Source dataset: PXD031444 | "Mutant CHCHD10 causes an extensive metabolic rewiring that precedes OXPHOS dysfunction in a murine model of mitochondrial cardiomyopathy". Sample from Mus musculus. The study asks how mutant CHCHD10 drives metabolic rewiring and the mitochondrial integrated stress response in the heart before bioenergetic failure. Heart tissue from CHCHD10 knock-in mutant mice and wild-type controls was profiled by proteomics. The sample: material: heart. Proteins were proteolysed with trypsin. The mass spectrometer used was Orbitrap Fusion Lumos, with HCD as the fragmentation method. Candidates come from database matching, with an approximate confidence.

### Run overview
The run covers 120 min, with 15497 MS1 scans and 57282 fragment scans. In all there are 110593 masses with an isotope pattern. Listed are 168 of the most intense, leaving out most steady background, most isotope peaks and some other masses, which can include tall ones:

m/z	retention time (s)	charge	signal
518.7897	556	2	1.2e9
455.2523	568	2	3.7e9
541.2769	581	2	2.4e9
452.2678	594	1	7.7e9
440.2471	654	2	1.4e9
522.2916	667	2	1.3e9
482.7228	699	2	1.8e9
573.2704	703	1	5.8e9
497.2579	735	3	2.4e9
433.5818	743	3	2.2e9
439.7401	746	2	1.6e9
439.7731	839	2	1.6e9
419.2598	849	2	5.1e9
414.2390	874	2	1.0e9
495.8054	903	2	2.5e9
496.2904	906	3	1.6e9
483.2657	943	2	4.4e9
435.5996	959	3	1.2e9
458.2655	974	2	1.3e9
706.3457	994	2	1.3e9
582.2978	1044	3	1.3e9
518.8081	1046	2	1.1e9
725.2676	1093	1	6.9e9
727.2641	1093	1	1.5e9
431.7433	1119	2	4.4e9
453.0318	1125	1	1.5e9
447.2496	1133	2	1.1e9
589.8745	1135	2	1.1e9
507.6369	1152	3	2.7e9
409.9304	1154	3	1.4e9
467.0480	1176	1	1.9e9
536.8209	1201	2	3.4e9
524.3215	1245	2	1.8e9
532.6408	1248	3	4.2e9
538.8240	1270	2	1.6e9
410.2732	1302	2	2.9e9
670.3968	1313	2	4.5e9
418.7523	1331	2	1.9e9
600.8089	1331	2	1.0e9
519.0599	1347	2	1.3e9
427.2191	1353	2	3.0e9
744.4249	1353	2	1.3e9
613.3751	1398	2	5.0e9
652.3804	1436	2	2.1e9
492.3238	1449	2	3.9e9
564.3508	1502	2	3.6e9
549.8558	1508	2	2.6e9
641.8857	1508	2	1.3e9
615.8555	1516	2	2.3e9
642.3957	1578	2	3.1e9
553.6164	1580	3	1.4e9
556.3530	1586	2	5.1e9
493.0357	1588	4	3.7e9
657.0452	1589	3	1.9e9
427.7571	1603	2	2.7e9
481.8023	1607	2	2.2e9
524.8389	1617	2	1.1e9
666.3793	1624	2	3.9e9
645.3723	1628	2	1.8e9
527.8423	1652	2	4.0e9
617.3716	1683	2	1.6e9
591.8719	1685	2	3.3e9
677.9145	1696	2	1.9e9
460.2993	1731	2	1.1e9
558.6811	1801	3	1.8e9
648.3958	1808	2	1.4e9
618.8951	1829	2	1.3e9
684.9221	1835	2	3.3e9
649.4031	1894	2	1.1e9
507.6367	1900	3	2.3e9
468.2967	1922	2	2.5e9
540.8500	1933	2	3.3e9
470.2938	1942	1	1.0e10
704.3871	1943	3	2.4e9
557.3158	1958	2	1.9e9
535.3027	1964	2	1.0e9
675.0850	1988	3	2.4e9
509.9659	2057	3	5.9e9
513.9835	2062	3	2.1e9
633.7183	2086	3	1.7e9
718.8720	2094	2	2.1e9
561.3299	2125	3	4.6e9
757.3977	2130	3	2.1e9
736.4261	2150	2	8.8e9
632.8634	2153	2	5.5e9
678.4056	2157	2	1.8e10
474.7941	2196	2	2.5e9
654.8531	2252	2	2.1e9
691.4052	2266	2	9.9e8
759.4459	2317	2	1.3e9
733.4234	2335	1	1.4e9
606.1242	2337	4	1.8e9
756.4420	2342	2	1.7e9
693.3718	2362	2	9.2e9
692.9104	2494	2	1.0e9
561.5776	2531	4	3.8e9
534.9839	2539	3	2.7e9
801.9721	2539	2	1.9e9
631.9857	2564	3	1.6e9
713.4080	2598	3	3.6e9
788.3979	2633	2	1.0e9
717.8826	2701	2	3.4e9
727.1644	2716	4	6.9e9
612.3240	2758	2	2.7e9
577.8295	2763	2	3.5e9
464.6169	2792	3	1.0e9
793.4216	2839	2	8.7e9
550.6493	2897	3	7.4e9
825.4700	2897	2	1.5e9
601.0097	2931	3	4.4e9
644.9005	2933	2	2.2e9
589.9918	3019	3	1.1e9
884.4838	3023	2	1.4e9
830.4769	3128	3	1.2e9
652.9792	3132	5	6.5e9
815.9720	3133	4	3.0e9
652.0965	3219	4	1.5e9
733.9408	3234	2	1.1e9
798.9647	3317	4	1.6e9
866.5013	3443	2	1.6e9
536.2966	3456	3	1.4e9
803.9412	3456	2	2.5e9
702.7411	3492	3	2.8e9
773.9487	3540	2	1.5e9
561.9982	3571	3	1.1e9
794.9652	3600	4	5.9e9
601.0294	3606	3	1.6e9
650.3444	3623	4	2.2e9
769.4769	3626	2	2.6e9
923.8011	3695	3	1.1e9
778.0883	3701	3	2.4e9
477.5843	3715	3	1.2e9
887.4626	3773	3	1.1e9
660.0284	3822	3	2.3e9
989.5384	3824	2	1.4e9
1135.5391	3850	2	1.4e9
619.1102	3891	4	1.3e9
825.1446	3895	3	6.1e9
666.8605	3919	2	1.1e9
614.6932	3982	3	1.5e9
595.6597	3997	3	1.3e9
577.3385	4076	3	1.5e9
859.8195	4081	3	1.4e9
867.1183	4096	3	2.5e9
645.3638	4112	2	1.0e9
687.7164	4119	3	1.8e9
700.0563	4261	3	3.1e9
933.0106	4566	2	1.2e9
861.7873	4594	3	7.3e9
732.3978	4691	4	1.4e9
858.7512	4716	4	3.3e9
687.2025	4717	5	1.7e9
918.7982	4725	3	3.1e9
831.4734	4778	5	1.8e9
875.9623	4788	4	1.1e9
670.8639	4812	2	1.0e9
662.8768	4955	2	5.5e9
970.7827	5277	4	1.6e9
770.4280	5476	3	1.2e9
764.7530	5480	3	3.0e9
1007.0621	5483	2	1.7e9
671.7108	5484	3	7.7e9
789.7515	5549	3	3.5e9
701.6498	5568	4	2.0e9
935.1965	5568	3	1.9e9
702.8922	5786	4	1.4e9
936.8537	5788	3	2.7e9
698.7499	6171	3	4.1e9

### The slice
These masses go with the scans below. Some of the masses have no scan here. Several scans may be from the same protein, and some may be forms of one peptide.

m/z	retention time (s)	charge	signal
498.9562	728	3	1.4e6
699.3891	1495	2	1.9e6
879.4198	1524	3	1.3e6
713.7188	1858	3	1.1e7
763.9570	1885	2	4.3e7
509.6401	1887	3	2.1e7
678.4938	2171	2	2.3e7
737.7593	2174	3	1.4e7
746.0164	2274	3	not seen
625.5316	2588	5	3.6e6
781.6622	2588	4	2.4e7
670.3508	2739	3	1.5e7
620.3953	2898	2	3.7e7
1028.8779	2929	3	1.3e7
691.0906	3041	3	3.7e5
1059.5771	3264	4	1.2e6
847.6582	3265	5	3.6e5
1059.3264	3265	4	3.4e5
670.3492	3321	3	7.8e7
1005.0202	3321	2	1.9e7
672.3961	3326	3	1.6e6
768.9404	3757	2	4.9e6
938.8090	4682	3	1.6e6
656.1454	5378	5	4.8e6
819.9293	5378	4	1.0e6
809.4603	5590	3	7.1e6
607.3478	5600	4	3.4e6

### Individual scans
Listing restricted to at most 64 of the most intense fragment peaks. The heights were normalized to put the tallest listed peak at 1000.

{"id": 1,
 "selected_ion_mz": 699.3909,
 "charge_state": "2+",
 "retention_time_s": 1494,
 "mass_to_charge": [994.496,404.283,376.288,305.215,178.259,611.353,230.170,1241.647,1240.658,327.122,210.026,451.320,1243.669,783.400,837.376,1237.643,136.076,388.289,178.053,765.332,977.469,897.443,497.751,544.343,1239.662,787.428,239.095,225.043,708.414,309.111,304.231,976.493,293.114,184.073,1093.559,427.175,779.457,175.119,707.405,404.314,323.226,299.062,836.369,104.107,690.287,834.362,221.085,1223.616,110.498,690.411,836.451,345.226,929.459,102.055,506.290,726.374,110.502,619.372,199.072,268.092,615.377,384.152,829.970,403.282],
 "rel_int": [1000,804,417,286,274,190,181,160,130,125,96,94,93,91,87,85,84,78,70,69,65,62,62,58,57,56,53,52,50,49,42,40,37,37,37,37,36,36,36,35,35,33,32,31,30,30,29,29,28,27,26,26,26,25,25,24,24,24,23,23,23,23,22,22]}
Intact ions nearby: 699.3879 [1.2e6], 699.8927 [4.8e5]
Peptide call: (tmtpro)-VPNGDC(cam)K(tmtpro)
Probability correct: 99%
From: Angio-associated migratory cell protein (Aamp, J3QN89)
Identified fragments: {"cleaved tag": 305.215, "a1": 376.288, "internal PNGD": 384.152, "b1": 404.283, "y1": 451.320, "y6(2+)": 497.751, "y2": 611.353, "b3": 615.377, "y3": 726.374, "y4": 783.400, "b5": 787.428, "y5": 897.443, "y6-H2O": 976.493, "y6-NH3": 977.469, "y6": 994.496}

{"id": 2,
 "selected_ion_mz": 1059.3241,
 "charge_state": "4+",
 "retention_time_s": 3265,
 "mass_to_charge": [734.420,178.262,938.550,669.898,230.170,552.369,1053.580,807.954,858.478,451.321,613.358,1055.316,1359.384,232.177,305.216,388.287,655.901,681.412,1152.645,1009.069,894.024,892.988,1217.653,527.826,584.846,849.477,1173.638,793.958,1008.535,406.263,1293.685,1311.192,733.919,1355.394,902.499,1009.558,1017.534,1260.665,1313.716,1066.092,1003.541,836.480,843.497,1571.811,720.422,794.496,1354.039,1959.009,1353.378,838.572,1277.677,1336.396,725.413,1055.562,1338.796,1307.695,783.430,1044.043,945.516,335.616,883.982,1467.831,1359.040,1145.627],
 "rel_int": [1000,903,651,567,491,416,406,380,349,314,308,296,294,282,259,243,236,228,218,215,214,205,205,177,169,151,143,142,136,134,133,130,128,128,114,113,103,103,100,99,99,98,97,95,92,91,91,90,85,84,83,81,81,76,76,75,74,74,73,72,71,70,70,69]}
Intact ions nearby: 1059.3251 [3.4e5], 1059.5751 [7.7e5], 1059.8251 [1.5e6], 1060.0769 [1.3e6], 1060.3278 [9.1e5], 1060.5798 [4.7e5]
Peptide call: (tmtpro)-TK(tmtpro)SENGLEFTSSGSANTETTK(tmtpro)VNGSLETK(tmtpro)
Probability correct: 99%
From: Non-selective voltage-gated ion channel VDAC1 (Vdac1, Q60932)
Identified fragments: {"cleaved tag": 305.216, "b1": 406.263, "y1": 451.321, "b4(2+)": 527.826, "y2": 552.369, "b5(2+)": 584.846, "b6(2+)": 613.358, "b7(2+)": 669.898, "y3": 681.412, "b8-H2O(2+)": 725.413, "b8(2+)": 734.420, "y4": 794.496, "b9(2+)": 807.954, "b2": 838.572, "b10-H2O(2+)": 849.477, "b10(2+)": 858.478, "b11-H2O(2+)": 892.988, "y6": 938.550, "b12(2+)": 945.516, "b14-H2O(2+)": 1008.535, "b14(2+)": 1017.534, "b15-H2O(2+)": 1044.043, "b7": 1338.796, "b8": 1467.831}

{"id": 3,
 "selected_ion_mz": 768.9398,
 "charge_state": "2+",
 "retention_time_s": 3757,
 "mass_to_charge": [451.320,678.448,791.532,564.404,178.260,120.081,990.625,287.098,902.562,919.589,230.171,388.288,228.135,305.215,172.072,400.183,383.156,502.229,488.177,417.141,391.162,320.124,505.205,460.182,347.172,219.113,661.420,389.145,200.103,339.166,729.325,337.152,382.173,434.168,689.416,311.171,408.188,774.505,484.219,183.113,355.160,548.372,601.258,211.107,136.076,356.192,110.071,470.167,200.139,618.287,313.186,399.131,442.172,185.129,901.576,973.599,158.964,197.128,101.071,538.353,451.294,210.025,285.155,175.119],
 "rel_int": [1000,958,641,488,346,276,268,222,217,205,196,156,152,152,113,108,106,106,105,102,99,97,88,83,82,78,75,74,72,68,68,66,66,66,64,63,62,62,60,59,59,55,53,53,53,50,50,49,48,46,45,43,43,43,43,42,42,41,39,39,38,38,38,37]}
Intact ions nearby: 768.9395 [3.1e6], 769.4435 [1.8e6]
Peptide call: LNGDFAQLNLK(tmtpro)
Probability correct: 99%
From: Cadherin-2 (Cdh2, P15116)
Identified fragments: {"imm. Q": 101.071, "imm. F": 120.081, "internal NG": 172.072, "internal AQ": 200.103, "a2": 200.139, "b2-NH3": 211.107, "internal FA": 219.113, "b2": 228.135, "b3": 285.155, "internal NGD": 287.098, "cleaved tag": 305.215, "internal AQL": 313.186, "internal GDF": 320.124, "internal FAQ": 347.172, "internal QLN": 356.192, "b4-H2O": 382.173, "b4-NH3": 383.156, "internal GDFA": 391.162, "b4": 400.183, "internal NGDF": 434.168, "y1": 451.320, "y2": 564.404, "b6-NH3": 601.258, "b6": 618.287, "y3-NH3": 661.420, "y3": 678.448, "b7-NH3": 729.325, "y4-NH3": 774.505, "y4": 791.532, "y5-NH3": 902.562, "y5": 919.589, "y6-NH3": 973.599, "y6": 990.625}

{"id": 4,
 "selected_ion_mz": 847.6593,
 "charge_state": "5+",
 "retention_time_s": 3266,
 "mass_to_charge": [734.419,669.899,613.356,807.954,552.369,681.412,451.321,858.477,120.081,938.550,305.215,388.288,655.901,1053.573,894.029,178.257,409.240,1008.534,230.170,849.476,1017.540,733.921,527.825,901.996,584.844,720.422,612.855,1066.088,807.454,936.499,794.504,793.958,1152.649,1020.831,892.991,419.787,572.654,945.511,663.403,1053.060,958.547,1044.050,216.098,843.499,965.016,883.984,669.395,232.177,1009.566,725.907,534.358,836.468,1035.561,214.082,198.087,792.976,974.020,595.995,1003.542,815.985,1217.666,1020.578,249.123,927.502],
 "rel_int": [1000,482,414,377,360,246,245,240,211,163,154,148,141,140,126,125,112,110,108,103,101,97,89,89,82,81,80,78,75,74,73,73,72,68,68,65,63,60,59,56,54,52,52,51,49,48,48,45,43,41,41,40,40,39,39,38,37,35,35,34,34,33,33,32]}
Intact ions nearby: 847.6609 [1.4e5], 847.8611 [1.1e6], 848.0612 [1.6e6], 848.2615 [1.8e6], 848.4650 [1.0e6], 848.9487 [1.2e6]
The same neutral mass as scan 2, in a different charge state and at about the same time. Recurring here: that scan's b10(2+), b12(2+), b14(2+), y1, y2, y3, y4 and y6.
Peptide call: (tmtpro)-TK(tmtpro)SENGLEFTSSGSANTETTK(tmtpro)VNGSLETK(tmtpro)
Probability correct: 90%
From: Non-selective voltage-gated ion channel VDAC1 (Vdac1, Q60932)
Identified fragments: {"imm. F": 120.081, "internal NT-H2O": 198.087, "internal NT": 216.098, "internal FT": 249.123, "cleaved tag": 305.215, "b2(2+)": 419.787, "y1": 451.321, "b4(2+)": 527.825, "y2-H2O": 534.358, "y2": 552.369, "b5(2+)": 584.844, "b6(2+)": 613.356, "y3-H2O": 663.403, "b7(2+)": 669.899, "y3": 681.412, "b8-NH3(2+)": 725.907, "b8(2+)": 734.419, "y4": 794.504, "b9(2+)": 807.954, "b10-H2O(2+)": 849.476, "b10(2+)": 858.477, "b11-H2O(2+)": 892.991, "b11(2+)": 901.996, "b12-H2O(2+)": 936.499, "y6": 938.550, "b12(2+)": 945.511, "b13-H2O(2+)": 965.016, "b13(2+)": 974.020, "b14-H2O(2+)": 1008.534, "b14(2+)": 1017.540, "y7-NH3": 1035.561, "b15-H2O(2+)": 1044.050, "b15(2+)": 1053.060}

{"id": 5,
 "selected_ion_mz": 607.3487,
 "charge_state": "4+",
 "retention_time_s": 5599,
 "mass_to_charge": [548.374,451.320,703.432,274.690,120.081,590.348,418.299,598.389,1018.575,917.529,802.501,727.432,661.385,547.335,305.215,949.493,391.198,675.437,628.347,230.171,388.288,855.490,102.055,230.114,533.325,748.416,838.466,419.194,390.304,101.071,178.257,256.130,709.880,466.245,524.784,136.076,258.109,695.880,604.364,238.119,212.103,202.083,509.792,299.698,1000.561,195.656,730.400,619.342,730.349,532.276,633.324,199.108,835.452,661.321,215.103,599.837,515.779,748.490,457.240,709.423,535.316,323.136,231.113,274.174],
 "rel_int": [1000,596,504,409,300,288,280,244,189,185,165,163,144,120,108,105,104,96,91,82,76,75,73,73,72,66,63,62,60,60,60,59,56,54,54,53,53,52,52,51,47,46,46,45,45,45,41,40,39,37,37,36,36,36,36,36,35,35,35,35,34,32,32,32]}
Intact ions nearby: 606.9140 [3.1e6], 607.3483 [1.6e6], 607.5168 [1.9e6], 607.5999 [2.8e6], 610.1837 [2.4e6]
Peptide call: (tmtpro)-LDGLVDTPTGYIESLPK(tmtpro)
Probability correct: 99%
From: Nucleosome assembly protein 1-like 1 (Nap1l1, P28656)
Identified fragments: {"imm. E": 102.055, "imm. Y": 136.076, "internal TP": 199.108, "internal VD": 215.103, "internal PTG-H2O": 238.119, "internal PTG": 256.130, "y2(2+)": 274.690, "cleaved tag": 305.215, "a1": 390.304, "b1": 418.299, "internal PTGY": 419.194, "y1": 451.320, "internal PTGYI": 532.276, "b2": 533.325, "y2": 548.374, "b3": 590.348, "internal PTGYIE": 661.321, "a4": 675.437, "b4": 703.432, "y4": 748.490, "b5": 802.501, "b6": 917.529, "b7-H2O": 1000.561, "b7": 1018.575}
Probably co-isolated: (tmtpro)-IEGGSSNVFSM(ox)FEQTQIQEFK(tmtpro)/5 at m/z 606.91, with y2 598.389, b3 604.364, b4 661.385, y3 727.432, b5 748.416, b6 835.452, y4 855.490, b7 949.493

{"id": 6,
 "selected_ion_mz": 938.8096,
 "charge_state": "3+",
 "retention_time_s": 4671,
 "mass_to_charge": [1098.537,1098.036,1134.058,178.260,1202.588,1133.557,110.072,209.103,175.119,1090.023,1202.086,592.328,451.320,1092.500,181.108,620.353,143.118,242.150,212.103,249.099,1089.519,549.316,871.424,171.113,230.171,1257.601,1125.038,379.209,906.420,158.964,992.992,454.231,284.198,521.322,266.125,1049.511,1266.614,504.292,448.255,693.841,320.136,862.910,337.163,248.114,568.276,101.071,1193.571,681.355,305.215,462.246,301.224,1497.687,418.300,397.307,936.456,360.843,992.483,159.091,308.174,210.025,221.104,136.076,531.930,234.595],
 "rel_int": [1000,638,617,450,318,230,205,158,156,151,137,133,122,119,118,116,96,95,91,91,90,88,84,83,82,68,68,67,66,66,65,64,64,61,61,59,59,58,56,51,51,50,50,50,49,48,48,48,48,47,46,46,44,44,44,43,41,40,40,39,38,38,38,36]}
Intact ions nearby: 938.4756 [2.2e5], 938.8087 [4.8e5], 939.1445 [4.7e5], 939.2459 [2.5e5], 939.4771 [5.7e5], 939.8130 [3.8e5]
Peptide call: GIIQHAPNLENIELYWNSYNNRR
Probability correct: 90%
From: Protein NDRG2 (Ndrg2, Q9QYG0)
Identified fragments: {"imm. Q": 101.071, "imm. H": 110.072, "imm. Y": 136.076, "a2": 143.118, "imm. W": 159.091, "b2": 171.113, "y1": 175.119, "b3": 284.198, "internal QHA": 337.163, "internal IQH": 379.209, "internal PNLE": 454.231, "a5": 521.322, "b5": 549.316, "internal PNLEN": 568.276, "b6": 620.353, "internal PNLENI": 681.355, "y13-NH3(2+)": 862.910, "y13(2+)": 871.424, "y7-NH3": 906.420, "y15(2+)": 992.483, "y15(2+)+i": 992.992, "y16(2+)": 1049.511, "y17-NH3(2+)": 1089.519, "y17-NH3(2+)+i": 1090.023, "y8-NH3": 1092.500, "y17(2+)": 1098.036, "y17(2+)+i": 1098.537, "y18-NH3(2+)": 1125.038, "y18(2+)": 1133.557, "y19-NH3(2+)": 1193.571, "y19(2+)": 1202.086, "y19(2+)+i": 1202.588, "y20-NH3(2+)": 1257.601, "y11-NH3": 1497.687}

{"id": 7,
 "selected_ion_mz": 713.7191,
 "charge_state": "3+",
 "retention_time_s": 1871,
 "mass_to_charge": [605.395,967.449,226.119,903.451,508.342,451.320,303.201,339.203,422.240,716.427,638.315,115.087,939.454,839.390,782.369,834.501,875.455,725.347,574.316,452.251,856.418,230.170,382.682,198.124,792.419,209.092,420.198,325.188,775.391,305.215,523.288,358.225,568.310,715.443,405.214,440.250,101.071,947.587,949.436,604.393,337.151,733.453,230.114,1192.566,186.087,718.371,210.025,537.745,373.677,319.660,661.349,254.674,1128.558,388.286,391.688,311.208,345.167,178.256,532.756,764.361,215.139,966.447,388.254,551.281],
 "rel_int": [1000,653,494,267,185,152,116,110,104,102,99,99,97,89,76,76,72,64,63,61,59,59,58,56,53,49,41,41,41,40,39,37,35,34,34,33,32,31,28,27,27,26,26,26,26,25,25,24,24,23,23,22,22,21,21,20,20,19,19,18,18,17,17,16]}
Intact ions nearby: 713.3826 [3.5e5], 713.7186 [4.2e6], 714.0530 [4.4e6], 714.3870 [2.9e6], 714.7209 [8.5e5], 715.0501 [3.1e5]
Peptide call: (tmtpro)-M(ox)ADSGGQPQLTQPGK(tmtpro)
Probability correct: 99%
From: Protein NDRG2 (Ndrg2, Q9QYG0)
Identified fragments: {"imm. Q": 101.071, "internal GQ": 186.087, "internal QP-CO": 198.124, "internal LT": 215.139, "internal QP": 226.119, "internal TQ": 230.114, "y2(2+)": 254.674, "y3(2+)": 303.201, "cleaved tag": 305.215, "internal PQL": 339.203, "internal PQLT": 440.250, "y1": 451.320, "b1": 452.251, "y2": 508.342, "b2": 523.288, "internal PQLTQ": 568.310, "b3-CH4SO": 574.316, "y3": 605.395, "b3": 638.315, "b4-CH4SO": 661.349, "y4-H2O": 715.443, "y4-NH3": 716.427, "b5-CH4SO": 718.371, "b4": 725.347, "y4": 733.453, "b5-H2O": 764.361, "b6-CH4SO": 775.391, "b5": 782.369, "y5": 834.501, "b6": 839.390, "b7-CH4SO": 903.451, "a7": 939.454, "y6": 947.587, "b7-H2O": 949.436, "b7": 967.449, "b9-CH4SO": 1128.558, "b9": 1192.566}

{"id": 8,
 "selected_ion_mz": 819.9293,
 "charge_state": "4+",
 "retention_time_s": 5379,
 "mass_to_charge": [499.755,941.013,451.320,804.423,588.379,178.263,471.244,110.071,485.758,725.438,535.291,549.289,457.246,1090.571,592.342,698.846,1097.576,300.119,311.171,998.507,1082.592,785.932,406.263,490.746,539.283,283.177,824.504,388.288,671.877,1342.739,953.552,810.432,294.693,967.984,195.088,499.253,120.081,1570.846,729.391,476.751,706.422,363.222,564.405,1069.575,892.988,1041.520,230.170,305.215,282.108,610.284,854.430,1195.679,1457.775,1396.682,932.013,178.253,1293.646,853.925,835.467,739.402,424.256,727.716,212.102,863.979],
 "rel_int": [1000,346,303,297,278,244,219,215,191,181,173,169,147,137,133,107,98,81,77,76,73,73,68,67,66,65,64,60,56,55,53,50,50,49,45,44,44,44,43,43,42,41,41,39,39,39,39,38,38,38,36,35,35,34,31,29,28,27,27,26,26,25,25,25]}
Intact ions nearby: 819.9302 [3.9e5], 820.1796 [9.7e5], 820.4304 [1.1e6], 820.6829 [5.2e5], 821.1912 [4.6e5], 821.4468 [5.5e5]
Peptide call: (tmtpro)-TWPDHGVPSDPGGVLDFLEEVHHK(tmtpro)
Probability correct: 99%
From: Tyrosine-protein phosphatase non-receptor type 11 (Ptpn11, P35235)
Identified fragments: {"imm. H": 110.071, "imm. F": 120.081, "internal HG": 195.088, "internal PGG": 212.102, "internal PSD-H2O": 282.108, "y2(2+)": 294.693, "internal PSD": 300.119, "cleaved tag": 305.215, "internal PGGV": 311.171, "y3(2+)": 363.222, "b1": 406.263, "internal PGGVL": 424.256, "y1": 451.320, "b5(2+)": 471.244, "b6-H2O(2+)": 490.746, "b6(2+)": 499.755, "internal PGGVLD": 539.283, "b7(2+)": 549.289, "y2": 588.379, "b2": 592.342, "y8(2+)": 671.877, "b10(2+)": 698.846, "y3": 725.438, "y9(2+)": 729.391, "y10(2+)": 785.932, "b4": 804.423, "y4": 824.504, "y11(2+)": 835.467, "b14(2+)": 853.925, "b14(2+)+i": 854.430, "y12(2+)": 863.979, "y14-H2O(2+)": 932.013, "y14(2+)": 941.013, "y5": 953.552, "b16(2+)": 967.984, "b6": 998.507, "b17(2+)": 1041.520, "a7": 1069.575, "y6": 1082.592, "y17(2+)": 1090.571, "b7": 1097.576, "y7": 1195.679, "y8": 1342.739, "b10": 1396.682, "y9": 1457.775, "y10": 1570.846}

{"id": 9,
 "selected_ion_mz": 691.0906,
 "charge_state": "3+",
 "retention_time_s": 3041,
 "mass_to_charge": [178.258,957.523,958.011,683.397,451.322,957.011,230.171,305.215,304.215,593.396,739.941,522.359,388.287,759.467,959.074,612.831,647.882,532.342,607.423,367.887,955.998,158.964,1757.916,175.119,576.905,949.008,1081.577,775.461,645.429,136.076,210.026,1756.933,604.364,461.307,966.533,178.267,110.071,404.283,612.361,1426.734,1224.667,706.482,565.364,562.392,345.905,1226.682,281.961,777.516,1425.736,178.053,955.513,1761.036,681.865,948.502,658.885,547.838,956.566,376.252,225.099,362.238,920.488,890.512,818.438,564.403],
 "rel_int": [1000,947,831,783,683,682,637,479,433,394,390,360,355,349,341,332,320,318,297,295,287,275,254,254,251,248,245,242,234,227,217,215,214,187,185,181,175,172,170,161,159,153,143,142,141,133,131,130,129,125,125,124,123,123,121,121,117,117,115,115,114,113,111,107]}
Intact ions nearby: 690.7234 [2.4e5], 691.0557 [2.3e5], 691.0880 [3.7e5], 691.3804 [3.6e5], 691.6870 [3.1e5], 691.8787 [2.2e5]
Peptide call: (tmtpro)-VK(tmtpro)EEEAALAAK(tmtpro)
Probability correct: 99%
From: Periplakin (Ppl, Q9R269)
Identified fragments: {"cleaved tag": 305.215, "b1": 404.283, "y1": 451.322, "y2": 522.359, "b4(2+)": 547.838, "y3": 593.396, "b5(2+)": 612.361, "b6(2+)": 647.882, "b7(2+)": 683.397, "y4": 706.482, "b8(2+)": 739.941, "b9(2+)": 775.461, "y5": 777.516}
Probably co-isolated: (tmtpro)-GVAINMVTEEDK(tmtpro)R/3 at m/z 690.73, with y1 175.119, b2 461.307, b3 532.342, y2 607.423, b4 645.429, b5 759.467, b6 890.512, y6 1081.577, y9 1425.736

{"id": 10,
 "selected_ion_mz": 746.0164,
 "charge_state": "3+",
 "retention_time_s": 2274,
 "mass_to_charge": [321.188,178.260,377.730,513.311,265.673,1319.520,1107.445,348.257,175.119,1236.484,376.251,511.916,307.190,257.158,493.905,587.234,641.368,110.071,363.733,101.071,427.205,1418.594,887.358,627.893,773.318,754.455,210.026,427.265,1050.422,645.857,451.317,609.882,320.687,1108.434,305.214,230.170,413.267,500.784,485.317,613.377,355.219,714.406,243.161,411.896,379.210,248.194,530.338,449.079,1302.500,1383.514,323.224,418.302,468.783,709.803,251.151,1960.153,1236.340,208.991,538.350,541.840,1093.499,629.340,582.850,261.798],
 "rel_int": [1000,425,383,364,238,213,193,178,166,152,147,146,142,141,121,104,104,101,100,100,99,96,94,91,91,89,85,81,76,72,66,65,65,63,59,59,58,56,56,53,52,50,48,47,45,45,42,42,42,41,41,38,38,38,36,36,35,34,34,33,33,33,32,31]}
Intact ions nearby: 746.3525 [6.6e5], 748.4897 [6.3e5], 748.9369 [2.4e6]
Peptide call: (tmtpro)-AHQLVM(ox)EGYNWC(cam)HDR
Probability correct: 99%
From: Serine/threonine-protein phosphatase 2A catalytic subunit alpha isoform (Ppp2ca, P63330) (or a close relative)
Identified fragments: {"imm. Q": 101.071, "imm. H": 110.071, "y1": 175.119, "b2(2+)": 257.158, "cleaved tag": 305.214, "b3(2+)": 321.188, "a1": 348.257, "b1": 376.251, "b4(2+)": 377.730, "internal HQL": 379.210, "y3": 427.205, "b5(2+)": 427.265, "a2": 485.317, "b6(2+)": 500.784, "b2": 513.311, "y4": 587.234, "a3": 613.377, "b3": 641.368, "b4": 754.455, "y5": 773.318, "y6": 887.358, "y7": 1050.422, "y8": 1107.445, "y9": 1236.484, "y10-CH4SO": 1319.520, "y10": 1383.514, "y11-CH4SO": 1418.594}

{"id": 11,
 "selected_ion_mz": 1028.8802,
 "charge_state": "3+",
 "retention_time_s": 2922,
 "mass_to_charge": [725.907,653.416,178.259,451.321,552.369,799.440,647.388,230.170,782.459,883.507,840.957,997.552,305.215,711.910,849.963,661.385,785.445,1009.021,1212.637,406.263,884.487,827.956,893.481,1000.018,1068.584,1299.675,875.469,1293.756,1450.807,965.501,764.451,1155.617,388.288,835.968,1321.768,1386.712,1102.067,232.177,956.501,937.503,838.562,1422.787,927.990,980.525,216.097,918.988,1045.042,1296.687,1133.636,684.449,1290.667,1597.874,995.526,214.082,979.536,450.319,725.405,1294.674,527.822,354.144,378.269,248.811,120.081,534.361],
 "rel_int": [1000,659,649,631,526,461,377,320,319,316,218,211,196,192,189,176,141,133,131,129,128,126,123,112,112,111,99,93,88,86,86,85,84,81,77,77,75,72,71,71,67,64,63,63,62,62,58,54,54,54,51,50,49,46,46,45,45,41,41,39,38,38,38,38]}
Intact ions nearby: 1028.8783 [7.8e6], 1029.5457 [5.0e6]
Compared with scan 4, the neutral mass is about 1149.64 Da lighter. Recurring here: scan 4's b4(2+), y1 and y2.
Peptide call: (tmtpro)-TK(tmtpro)SEN(-nh3)GLEFTSSGSANTETTK(tmtpro)
Probability correct: 70%
From: Non-selective voltage-gated ion channel VDAC1 (Vdac1, Q60932), if the peptide is right
Identified fragments: {"imm. F": 120.081, "internal NT": 216.097, "cleaved tag": 305.215, "a1": 378.269, "b1": 406.263, "y1": 451.321, "b4(2+)": 527.822, "y2-H2O": 534.361, "y2": 552.369, "y3": 653.416, "b7(2+)": 661.385, "b8(2+)": 725.907, "y4-H2O": 764.451, "y4": 782.459, "b9(2+)": 799.440, "b2": 838.562, "b10-H2O(2+)": 840.957, "b10(2+)": 849.963, "y5": 883.507, "b11(2+)": 893.481, "b12-H2O(2+)": 927.990, "b13-H2O(2+)": 956.501, "b13(2+)": 965.501, "y6-H2O": 979.536, "y6-NH3": 980.525, "y6": 997.552, "b14-H2O(2+)": 1000.018, "b14(2+)": 1009.021, "y7": 1068.584, "b5-H2O": 1133.636, "y8": 1155.617, "y9": 1212.637, "y10": 1299.675, "b7": 1321.768, "y11": 1386.712, "b8": 1450.807, "b9": 1597.874}

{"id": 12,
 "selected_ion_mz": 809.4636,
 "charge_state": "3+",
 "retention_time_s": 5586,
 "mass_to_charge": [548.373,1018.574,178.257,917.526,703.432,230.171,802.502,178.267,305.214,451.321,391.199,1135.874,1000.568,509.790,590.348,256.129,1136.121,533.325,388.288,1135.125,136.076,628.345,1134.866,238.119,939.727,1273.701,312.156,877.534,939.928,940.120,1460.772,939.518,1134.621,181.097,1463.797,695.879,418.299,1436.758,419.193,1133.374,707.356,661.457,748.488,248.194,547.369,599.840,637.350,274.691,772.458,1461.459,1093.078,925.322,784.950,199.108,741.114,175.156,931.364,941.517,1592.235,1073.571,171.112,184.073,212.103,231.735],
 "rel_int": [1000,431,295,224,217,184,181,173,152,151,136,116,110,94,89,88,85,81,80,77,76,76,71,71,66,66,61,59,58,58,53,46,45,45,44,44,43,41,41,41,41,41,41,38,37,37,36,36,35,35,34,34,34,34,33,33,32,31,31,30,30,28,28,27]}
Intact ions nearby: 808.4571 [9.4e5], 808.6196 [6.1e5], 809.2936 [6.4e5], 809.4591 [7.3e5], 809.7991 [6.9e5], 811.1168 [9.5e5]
The same neutral mass as scan 5, at another charge and at about the same time. The peaks in common include that scan's b4, b5, b6, b7, y1, y2, y2(2+) and y4.
Peptide call: (tmtpro)-LDGLVDTPTGYIESLPK(tmtpro)
Probability correct: 99%
From: Nucleosome assembly protein 1-like 1 (Nap1l1, P28656)
Identified fragments: {"imm. Y": 136.076, "internal GL": 171.112, "internal TP-H2O": 181.097, "internal TP": 199.108, "internal PTG-H2O": 238.119, "internal PTG": 256.129, "y2(2+)": 274.691, "cleaved tag": 305.214, "b1": 418.299, "internal PTGY": 419.193, "y1": 451.321, "b2": 533.325, "y2": 548.373, "b3": 590.348, "y3": 661.457, "b4": 703.432, "y4": 748.488, "b5": 802.502, "y5": 877.534, "b6": 917.526, "b7-H2O": 1000.568, "b7": 1018.574, "b10": 1273.701, "b11": 1436.758}

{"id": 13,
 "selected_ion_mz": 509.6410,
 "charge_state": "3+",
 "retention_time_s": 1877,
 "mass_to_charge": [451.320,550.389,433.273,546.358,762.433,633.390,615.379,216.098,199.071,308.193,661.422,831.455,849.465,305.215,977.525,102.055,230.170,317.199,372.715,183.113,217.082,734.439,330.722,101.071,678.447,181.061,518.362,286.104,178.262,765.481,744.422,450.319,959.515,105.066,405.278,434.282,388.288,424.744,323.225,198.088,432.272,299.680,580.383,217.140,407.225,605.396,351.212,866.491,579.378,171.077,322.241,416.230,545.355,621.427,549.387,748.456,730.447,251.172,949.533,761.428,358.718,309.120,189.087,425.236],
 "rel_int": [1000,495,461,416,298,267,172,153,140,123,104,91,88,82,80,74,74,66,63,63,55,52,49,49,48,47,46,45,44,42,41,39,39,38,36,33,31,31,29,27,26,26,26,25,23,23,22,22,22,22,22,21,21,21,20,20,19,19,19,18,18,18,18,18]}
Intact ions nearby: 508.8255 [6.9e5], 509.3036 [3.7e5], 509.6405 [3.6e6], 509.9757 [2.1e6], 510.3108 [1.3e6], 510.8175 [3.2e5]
Peptide call: (tmtpro)-QLSESQVK(tmtpro)
Probability correct: 99%
From: Serine/threonine-protein phosphatase 2A catalytic subunit alpha isoform (Ppp2ca, P63330)
Identified fragments: {"imm. Q": 101.071, "imm. E": 102.055, "internal SE-CO": 189.087, "internal SQ-H2O": 198.088, "internal SE-H2O": 199.071, "internal SQ": 216.098, "internal SE": 217.082, "cleaved tag": 305.215, "a1": 405.278, "b1": 433.273, "y1": 451.320, "a2": 518.362, "b2": 546.358, "y2": 550.389, "a3": 605.396, "b3-H2O": 615.379, "b3": 633.390, "y3-NH3": 661.422, "y3": 678.447, "a4": 734.439, "b4-H2O": 744.422, "y4-NH3": 748.456, "b4": 762.433, "y4": 765.481, "b5-H2O": 831.455, "b5": 849.465, "a6": 949.533, "b6-H2O": 959.515, "b6": 977.525}

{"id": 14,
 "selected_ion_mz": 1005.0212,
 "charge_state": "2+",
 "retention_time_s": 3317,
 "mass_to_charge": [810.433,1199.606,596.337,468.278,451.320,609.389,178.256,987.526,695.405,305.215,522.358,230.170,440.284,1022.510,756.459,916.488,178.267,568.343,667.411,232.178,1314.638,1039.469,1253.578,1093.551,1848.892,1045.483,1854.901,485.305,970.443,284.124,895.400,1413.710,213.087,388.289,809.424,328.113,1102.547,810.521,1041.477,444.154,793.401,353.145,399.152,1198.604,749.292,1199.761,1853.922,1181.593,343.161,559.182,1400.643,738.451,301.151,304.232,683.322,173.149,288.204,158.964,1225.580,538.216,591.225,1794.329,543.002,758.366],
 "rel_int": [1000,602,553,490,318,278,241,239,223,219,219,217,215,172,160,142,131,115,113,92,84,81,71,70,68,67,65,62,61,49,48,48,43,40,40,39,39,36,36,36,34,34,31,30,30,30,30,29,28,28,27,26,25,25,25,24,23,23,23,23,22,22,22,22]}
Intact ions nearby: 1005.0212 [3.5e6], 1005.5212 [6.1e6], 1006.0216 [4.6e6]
Peptide call: (tmtpro)-YQVDPDAC(cam)FSAK(tmtpro)
Probability correct: 99%
From: Non-selective voltage-gated ion channel VDAC1 (Vdac1, Q60932)
Identified fragments: {"internal DP": 213.087, "internal PDA": 284.124, "cleaved tag": 305.215, "internal DPD": 328.113, "internal QVD": 343.161, "internal DPDA": 399.152, "a1": 440.284, "internal PDAC(cam)": 444.154, "y1": 451.320, "b1": 468.278, "y2": 522.358, "a2": 568.343, "internal PDAC(cam)F": 591.225, "b2": 596.337, "y3": 609.389, "a3": 667.411, "b3": 695.405, "y4-H2O": 738.451, "y4": 756.459, "b4-NH3": 793.401, "b4": 810.433, "y5": 916.488, "y6": 987.526, "b6": 1022.510, "b7": 1093.551, "y7": 1102.547, "y8-H2O": 1181.593, "y8": 1199.606, "a8": 1225.580, "b8": 1253.578, "y9": 1314.638, "b9": 1400.643, "y10": 1413.710}

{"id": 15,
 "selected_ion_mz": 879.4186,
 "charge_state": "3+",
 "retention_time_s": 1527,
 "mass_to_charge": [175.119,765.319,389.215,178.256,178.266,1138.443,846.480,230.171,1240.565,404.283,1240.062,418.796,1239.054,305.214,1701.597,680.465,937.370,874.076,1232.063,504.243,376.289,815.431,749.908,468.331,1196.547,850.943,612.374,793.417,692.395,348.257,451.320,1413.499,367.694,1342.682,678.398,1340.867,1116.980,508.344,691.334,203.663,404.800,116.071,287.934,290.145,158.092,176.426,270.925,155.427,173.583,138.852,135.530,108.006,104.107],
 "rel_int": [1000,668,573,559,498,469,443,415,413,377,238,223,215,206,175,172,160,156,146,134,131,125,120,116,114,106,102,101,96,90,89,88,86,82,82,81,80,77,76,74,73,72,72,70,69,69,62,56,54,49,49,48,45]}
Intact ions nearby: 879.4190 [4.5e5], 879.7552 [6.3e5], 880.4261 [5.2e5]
Peptide call: (tmtpro)-VK(tmtpro)VC(cam)QC(cam)DSNGDC(cam)TDVDR
Probability correct: 99%
From: Cadherin-2 (Cdh2, P15116)
Identified fragments: {"y1-NH3": 158.092, "y1": 175.119, "y2": 290.145, "cleaved tag": 305.214, "a1": 376.289, "y3": 389.215, "b1": 404.283, "b2(2+)": 418.796, "b3(2+)": 468.331, "y4": 504.243, "b5(2+)": 612.374, "b6(2+)": 692.395, "b7(2+)": 749.908, "y6": 765.319, "b8(2+)": 793.417, "y8": 937.370, "y16(2+)": 1116.980, "y10": 1138.443, "y12": 1413.499, "y14": 1701.597}

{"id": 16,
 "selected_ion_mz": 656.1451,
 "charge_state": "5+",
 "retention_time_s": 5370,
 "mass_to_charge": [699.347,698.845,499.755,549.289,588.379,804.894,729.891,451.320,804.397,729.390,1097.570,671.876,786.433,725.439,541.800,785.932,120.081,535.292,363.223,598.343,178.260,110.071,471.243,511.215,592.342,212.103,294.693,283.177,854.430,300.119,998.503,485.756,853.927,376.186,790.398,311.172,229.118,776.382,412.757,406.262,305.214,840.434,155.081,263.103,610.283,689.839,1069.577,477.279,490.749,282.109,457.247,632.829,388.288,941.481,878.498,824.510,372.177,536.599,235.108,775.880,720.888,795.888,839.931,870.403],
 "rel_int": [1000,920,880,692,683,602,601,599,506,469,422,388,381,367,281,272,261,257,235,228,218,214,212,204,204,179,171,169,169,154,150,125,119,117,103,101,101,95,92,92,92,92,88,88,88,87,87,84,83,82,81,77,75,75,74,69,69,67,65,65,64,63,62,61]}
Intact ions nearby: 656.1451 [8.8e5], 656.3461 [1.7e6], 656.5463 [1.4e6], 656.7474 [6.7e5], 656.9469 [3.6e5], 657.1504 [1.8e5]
The same neutral mass as scan 8, in a different charge state and at about the same time. The peaks in common include that scan's y2, y2(2+), y3, y3(2+), y4, y8(2+), y9(2+) and y10(2+).
Peptide call: (tmtpro)-TWPDHGVPSDPGGVLDFLEEVHHK(tmtpro)
Probability correct: 99%
From: Tyrosine-protein phosphatase non-receptor type 11 (Ptpn11, P35235)
Identified fragments: {"imm. H": 110.071, "imm. F": 120.081, "internal PG": 155.081, "internal PGG": 212.103, "internal LD": 229.118, "internal DF-CO": 235.108, "internal DF": 263.103, "internal PSD-H2O": 282.109, "y2(2+)": 294.693, "internal PSD": 300.119, "cleaved tag": 305.214, "internal PGGV": 311.172, "y3(2+)": 363.223, "internal LEE": 372.177, "internal LDF": 376.186, "b1": 406.262, "y4(2+)": 412.757, "y1": 451.320, "b5(2+)": 471.243, "y5(2+)": 477.279, "b6-H2O(2+)": 490.749, "b6(2+)": 499.755, "internal PSDPGG": 511.215, "y6(2+)": 541.800, "b7(2+)": 549.289, "y2": 588.379, "b2": 592.342, "y7(2+)": 598.343, "y8(2+)": 671.876, "b10-H2O(2+)": 689.839, "b10(2+)": 698.845, "b10(2+)+i": 699.347, "y3": 725.439, "y9(2+)": 729.390, "y9(2+)+i": 729.891, "b12(2+)": 775.880, "b12(2+)+i": 776.382, "y10(2+)": 785.932, "y10(2+)+i": 786.433, "b13(2+)": 804.397, "b13(2+)+i": 804.894, "y4": 824.510, "b14(2+)": 853.927, "b14(2+)+i": 854.430, "b5": 941.481, "b6": 998.503, "a7": 1069.577, "b7": 1097.570}

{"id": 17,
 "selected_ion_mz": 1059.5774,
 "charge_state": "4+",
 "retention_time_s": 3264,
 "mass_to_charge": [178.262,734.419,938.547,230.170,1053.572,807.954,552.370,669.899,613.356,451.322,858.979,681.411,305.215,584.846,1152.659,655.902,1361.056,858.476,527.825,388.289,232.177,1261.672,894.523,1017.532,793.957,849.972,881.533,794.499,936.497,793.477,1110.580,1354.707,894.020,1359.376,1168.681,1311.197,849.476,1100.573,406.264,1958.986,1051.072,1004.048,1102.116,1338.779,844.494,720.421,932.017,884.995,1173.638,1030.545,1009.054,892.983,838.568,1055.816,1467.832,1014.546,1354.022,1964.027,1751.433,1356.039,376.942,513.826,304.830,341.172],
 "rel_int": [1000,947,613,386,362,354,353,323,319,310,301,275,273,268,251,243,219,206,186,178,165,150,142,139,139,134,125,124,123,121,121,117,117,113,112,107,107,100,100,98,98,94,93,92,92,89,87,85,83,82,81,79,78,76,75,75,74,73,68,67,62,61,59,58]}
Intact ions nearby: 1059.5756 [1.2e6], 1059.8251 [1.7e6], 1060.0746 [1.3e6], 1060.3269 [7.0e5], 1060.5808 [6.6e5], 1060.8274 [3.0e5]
Against scan 2, the neutral mass is about 1.01 Da heavier. Shared peaks include scan 2's b9(2+), b10(2+), b14(2+), y1, y2, y3, y4 and y6.
Peptide call: (tmtpro)-TK(tmtpro)SENGLEFTSSGSANTETTK(tmtpro)VN(deam)GSLETK(tmtpro)
Probability correct: 99%
From: Non-selective voltage-gated ion channel VDAC1 (Vdac1, Q60932)
Identified fragments: {"cleaved tag": 305.215, "b1": 406.264, "y1": 451.322, "b4(2+)": 527.825, "y2": 552.370, "b5(2+)": 584.846, "b6(2+)": 613.356, "b7(2+)": 669.899, "y3": 681.411, "b8(2+)": 734.419, "y4": 794.499, "b9(2+)": 807.954, "b2": 838.568, "b10-H2O(2+)": 849.476, "b10-NH3(2+)": 849.972, "b10(2+)": 858.476, "b10(2+)+i": 858.979, "y5": 881.533, "b11-H2O(2+)": 892.983, "y11(2+)": 894.020, "y11(2+)+i": 894.523, "b12-H2O(2+)": 936.497, "y6": 938.547, "b14(2+)": 1017.532, "y7": 1053.572, "y8": 1152.659, "b5": 1168.681, "y17(2+)": 1173.638, "y20(2+)": 1311.197, "b7": 1338.779, "b8": 1467.832}

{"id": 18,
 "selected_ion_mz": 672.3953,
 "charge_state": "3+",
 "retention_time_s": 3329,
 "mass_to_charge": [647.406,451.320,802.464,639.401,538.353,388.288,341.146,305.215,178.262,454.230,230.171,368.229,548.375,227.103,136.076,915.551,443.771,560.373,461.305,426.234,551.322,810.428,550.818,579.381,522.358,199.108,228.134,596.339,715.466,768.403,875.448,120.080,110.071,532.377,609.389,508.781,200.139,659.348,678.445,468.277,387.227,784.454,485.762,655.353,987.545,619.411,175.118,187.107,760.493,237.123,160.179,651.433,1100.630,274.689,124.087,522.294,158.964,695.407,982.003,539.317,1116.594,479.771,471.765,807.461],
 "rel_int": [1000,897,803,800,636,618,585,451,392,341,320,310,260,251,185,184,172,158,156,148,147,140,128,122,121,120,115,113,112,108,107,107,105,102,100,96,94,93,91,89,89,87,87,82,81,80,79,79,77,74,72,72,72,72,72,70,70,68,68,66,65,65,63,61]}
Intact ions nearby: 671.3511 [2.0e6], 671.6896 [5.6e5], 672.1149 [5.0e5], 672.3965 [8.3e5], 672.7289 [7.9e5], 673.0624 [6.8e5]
Peptide call: DVK(tmtpro)PENLLYTSK(tmtpro)
Probability correct: 99%
From: non-specific serine/threonine protein kinase (Mapkapk2, A0A4P3APB9) (or a close relative)
Identified fragments: {"imm. Y": 136.076, "a2": 187.107, "internal PE-CO": 199.108, "internal NL-CO": 200.139, "internal PE": 227.103, "internal NL": 228.134, "cleaved tag": 305.215, "internal PEN": 341.146, "y1": 451.320, "internal PENL": 454.230, "b6-NH3(2+)": 485.762, "internal VK(tmtpro)": 532.377, "y2": 538.353, "b7(2+)": 550.818, "b7(2+)+i": 551.322, "a3": 619.411, "y3": 639.401, "b3": 647.406, "y4-H2O": 784.454, "y4": 802.464, "y5": 915.551, "b6": 987.545, "b7": 1100.630}

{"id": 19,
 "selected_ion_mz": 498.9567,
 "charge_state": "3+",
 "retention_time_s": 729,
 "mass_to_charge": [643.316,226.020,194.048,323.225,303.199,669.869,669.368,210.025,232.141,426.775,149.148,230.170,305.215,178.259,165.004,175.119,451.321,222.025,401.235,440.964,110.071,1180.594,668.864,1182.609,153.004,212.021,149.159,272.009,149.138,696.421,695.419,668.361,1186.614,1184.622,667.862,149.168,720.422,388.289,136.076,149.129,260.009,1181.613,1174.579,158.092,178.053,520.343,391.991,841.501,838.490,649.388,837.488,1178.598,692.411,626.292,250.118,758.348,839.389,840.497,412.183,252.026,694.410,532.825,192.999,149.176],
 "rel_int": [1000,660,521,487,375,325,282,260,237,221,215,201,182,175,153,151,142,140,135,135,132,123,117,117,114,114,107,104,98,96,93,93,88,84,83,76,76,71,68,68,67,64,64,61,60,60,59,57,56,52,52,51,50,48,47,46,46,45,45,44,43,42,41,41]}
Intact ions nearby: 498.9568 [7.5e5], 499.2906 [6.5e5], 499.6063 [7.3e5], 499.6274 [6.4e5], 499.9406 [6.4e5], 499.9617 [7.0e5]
Peptide call: (tmtpro)-K(tmtpro)DPNAEGR
Probability correct: 95%
From: Activating signal cointegrator 1 complex subunit 1 (Ascc1, Q9D8Z1)
Identified fragments: {"y1-NH3": 158.092, "y1": 175.119, "y2": 232.141, "cleaved tag": 305.215, "b2(2+)": 426.775, "y6-NH3": 626.292, "y6": 643.316, "y7": 758.348}

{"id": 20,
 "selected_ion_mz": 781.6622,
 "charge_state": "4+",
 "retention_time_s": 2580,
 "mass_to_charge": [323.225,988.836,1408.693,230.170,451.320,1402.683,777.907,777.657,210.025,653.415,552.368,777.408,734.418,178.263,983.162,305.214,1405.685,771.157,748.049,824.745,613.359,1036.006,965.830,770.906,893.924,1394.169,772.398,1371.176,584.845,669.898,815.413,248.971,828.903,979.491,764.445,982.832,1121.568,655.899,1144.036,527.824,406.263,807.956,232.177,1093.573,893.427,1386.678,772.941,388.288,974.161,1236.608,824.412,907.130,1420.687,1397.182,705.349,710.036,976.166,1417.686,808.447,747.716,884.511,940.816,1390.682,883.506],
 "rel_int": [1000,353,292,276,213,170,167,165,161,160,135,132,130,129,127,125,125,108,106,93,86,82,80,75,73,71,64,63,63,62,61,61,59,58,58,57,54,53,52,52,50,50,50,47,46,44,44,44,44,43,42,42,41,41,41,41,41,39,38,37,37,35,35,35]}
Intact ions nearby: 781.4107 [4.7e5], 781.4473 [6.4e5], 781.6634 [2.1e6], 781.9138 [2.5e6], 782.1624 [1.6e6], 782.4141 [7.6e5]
Relative to scan 4, the neutral mass is about 1110.64 Da lighter. Shared peaks include scan 4's b4(2+), b5(2+), b6(2+), b7(2+), b8(2+), b9(2+), y1 and y2.
Peptide call: (tmtpro)-TK(tmtpro)SENGLEFTSSGSANTETTK(tmtpro) + a sodium ion in place of a proton (+21.982 Da) (site open)
Probability correct: 90%
From: Non-selective voltage-gated ion channel VDAC1 (Vdac1, Q60932)
Identified fragments: {"cleaved tag": 305.214, "b1": 406.263, "y1": 451.320, "b4(2+)": 527.824, "y2": 552.368, "b5(2+)": 584.845, "b6(2+)": 613.359, "y3": 653.415, "b7(2+)": 669.898, "b8(2+)": 734.418, "prec-NH3(4+)": 777.408, "prec-NH3(4+)+i": 777.657, "prec-NH3(4+)+2i": 777.907, "b9(2+)": 807.956, "y13(2+)": 828.903, "y14(2+)": 893.427, "y14(2+)+i": 893.924, "y11-H2O": 1390.682, "y11": 1408.693}

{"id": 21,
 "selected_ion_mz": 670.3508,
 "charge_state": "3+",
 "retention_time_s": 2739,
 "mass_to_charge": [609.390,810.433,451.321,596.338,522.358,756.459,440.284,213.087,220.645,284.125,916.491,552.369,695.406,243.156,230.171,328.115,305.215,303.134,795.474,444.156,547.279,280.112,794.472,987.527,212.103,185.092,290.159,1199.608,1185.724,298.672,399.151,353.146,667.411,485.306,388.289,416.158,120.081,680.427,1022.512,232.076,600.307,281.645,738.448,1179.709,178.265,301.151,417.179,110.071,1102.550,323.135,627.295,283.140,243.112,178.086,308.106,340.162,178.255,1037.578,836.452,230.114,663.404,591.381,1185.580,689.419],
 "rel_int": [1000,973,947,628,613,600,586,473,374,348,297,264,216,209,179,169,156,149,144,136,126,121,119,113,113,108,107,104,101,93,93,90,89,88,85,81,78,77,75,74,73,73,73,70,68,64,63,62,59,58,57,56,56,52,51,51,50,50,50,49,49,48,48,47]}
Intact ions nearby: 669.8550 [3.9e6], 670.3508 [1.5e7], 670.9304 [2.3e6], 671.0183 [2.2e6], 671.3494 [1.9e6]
The same neutral mass as scan 14, at another charge, but 10 min earlier. Shared peaks include scan 14's y1, y2, y3, y4, y5, y6, y7 and y8.
Peptide call: (tmtpro)-YQVDPDAC(cam)FSAK(tmtpro)
Probability correct: 99%
From: Non-selective voltage-gated ion channel VDAC1 (Vdac1, Q60932)
Identified fragments: {"imm. F": 120.081, "internal DP-CO": 185.092, "internal DP": 213.087, "internal AC(cam)": 232.076, "internal C(cam)F-CO": 280.112, "internal PDA": 284.125, "cleaved tag": 305.215, "internal C(cam)F": 308.106, "internal DPD": 328.115, "internal DPDA": 399.151, "a1": 440.284, "internal PDAC(cam)": 444.156, "y1": 451.321, "y2": 522.358, "y3-H2O": 591.381, "b2": 596.338, "y8(2+)": 600.307, "y3": 609.390, "a3": 667.411, "b3": 695.406, "y4-H2O": 738.448, "y4": 756.459, "b4": 810.433, "y5": 916.491, "y6": 987.527, "b6": 1022.512, "y7": 1102.550, "y8": 1199.608}

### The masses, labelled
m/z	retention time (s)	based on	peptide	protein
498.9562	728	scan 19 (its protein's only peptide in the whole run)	(tmtpro)-K(tmtpro)DPNAEGR	Ascc1 (rests on one peptide)
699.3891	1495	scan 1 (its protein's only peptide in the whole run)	(tmtpro)-VPNGDC(cam)K(tmtpro)	Aamp (rests on one peptide)
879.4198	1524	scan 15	(tmtpro)-VK(tmtpro)VC(cam)QC(cam)DSNGDC(cam)TDVDR	Cdh2
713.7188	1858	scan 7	(tmtpro)-M(ox)ADSGGQPQLTQPGK(tmtpro)	Ndrg2
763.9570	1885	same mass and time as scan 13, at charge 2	(tmtpro)-QLSESQVK(tmtpro)	Ppp2ca
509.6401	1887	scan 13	(tmtpro)-QLSESQVK(tmtpro)	Ppp2ca
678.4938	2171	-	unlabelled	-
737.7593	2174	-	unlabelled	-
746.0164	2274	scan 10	(tmtpro)-AHQLVM(ox)EGYNWC(cam)HDR	Ppp2ca (or a close relative)
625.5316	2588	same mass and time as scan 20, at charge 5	(tmtpro)-TK(tmtpro)SENGLEFTSSGSANTETTK(tmtpro), carrying a sodium ion in place of a proton (+21.982 Da) at an undetermined site	Vdac1
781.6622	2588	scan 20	(tmtpro)-TK(tmtpro)SENGLEFTSSGSANTETTK(tmtpro) with a sodium ion in place of a proton (+21.982 Da) (unlocalised)	Vdac1
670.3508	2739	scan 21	(tmtpro)-YQVDPDAC(cam)FSAK(tmtpro)	Vdac1
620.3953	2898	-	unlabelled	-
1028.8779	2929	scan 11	(tmtpro)-TK(tmtpro)SEN(-nh3)GLEFTSSGSANTETTK(tmtpro) (uncertain)	Vdac1, if the peptide is right
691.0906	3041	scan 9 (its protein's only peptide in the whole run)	(tmtpro)-VK(tmtpro)EEEAALAAK(tmtpro)	Ppl (rests on one peptide)
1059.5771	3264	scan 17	(tmtpro)-TK(tmtpro)SENGLEFTSSGSANTETTK(tmtpro)VN(deam)GSLETK(tmtpro)	Vdac1
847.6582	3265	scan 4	(tmtpro)-TK(tmtpro)SENGLEFTSSGSANTETTK(tmtpro)VNGSLETK(tmtpro)	Vdac1
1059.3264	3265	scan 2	(tmtpro)-TK(tmtpro)SENGLEFTSSGSANTETTK(tmtpro)VNGSLETK(tmtpro)	Vdac1
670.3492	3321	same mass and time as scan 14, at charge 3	(tmtpro)-YQVDPDAC(cam)FSAK(tmtpro)	Vdac1
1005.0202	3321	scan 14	(tmtpro)-YQVDPDAC(cam)FSAK(tmtpro)	Vdac1
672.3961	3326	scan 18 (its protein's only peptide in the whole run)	DVK(tmtpro)PENLLYTSK(tmtpro)	Mapkapk2 (or a close relative) (rests on one peptide)
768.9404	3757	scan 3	LNGDFAQLNLK(tmtpro)	Cdh2
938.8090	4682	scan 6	GIIQHAPNLENIELYWNSYNNRR	Ndrg2
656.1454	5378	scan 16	(tmtpro)-TWPDHGVPSDPGGVLDFLEEVHHK(tmtpro)	Ptpn11
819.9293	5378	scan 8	(tmtpro)-TWPDHGVPSDPGGVLDFLEEVHHK(tmtpro)	Ptpn11
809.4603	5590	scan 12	(tmtpro)-LDGLVDTPTGYIESLPK(tmtpro)	Nap1l1
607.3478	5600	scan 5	(tmtpro)-LDGLVDTPTGYIESLPK(tmtpro)	Nap1l1

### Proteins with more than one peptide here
- Scans 2, 4, 14, 17, 20 and 21: 3 peptides of Non-selective voltage-gated ion channel VDAC1 (Vdac1, Q60932). These scans cover residues 46-74 and 238-249 of its 296 residues. Scan 11 may belong here too.
- Scans 3 and 15: 2 peptides of Cadherin-2 (Cdh2, P15116). These scans cover residues 657-667 and 698-714 of its 906 residues.
- Scans 6 and 7: 2 peptides of Protein NDRG2 (Ndrg2, Q9QYG0). These scans cover residues 219-241 and 288-302 of its 371 residues.
- Scans 10 and 13: 2 peptides of Serine/threonine-protein phosphatase 2A catalytic subunit alpha isoform (Ppp2ca, P63330). These scans cover residues 22-29 and 240-254 of its 309 residues. 1 of the peptides could also come from a close relative.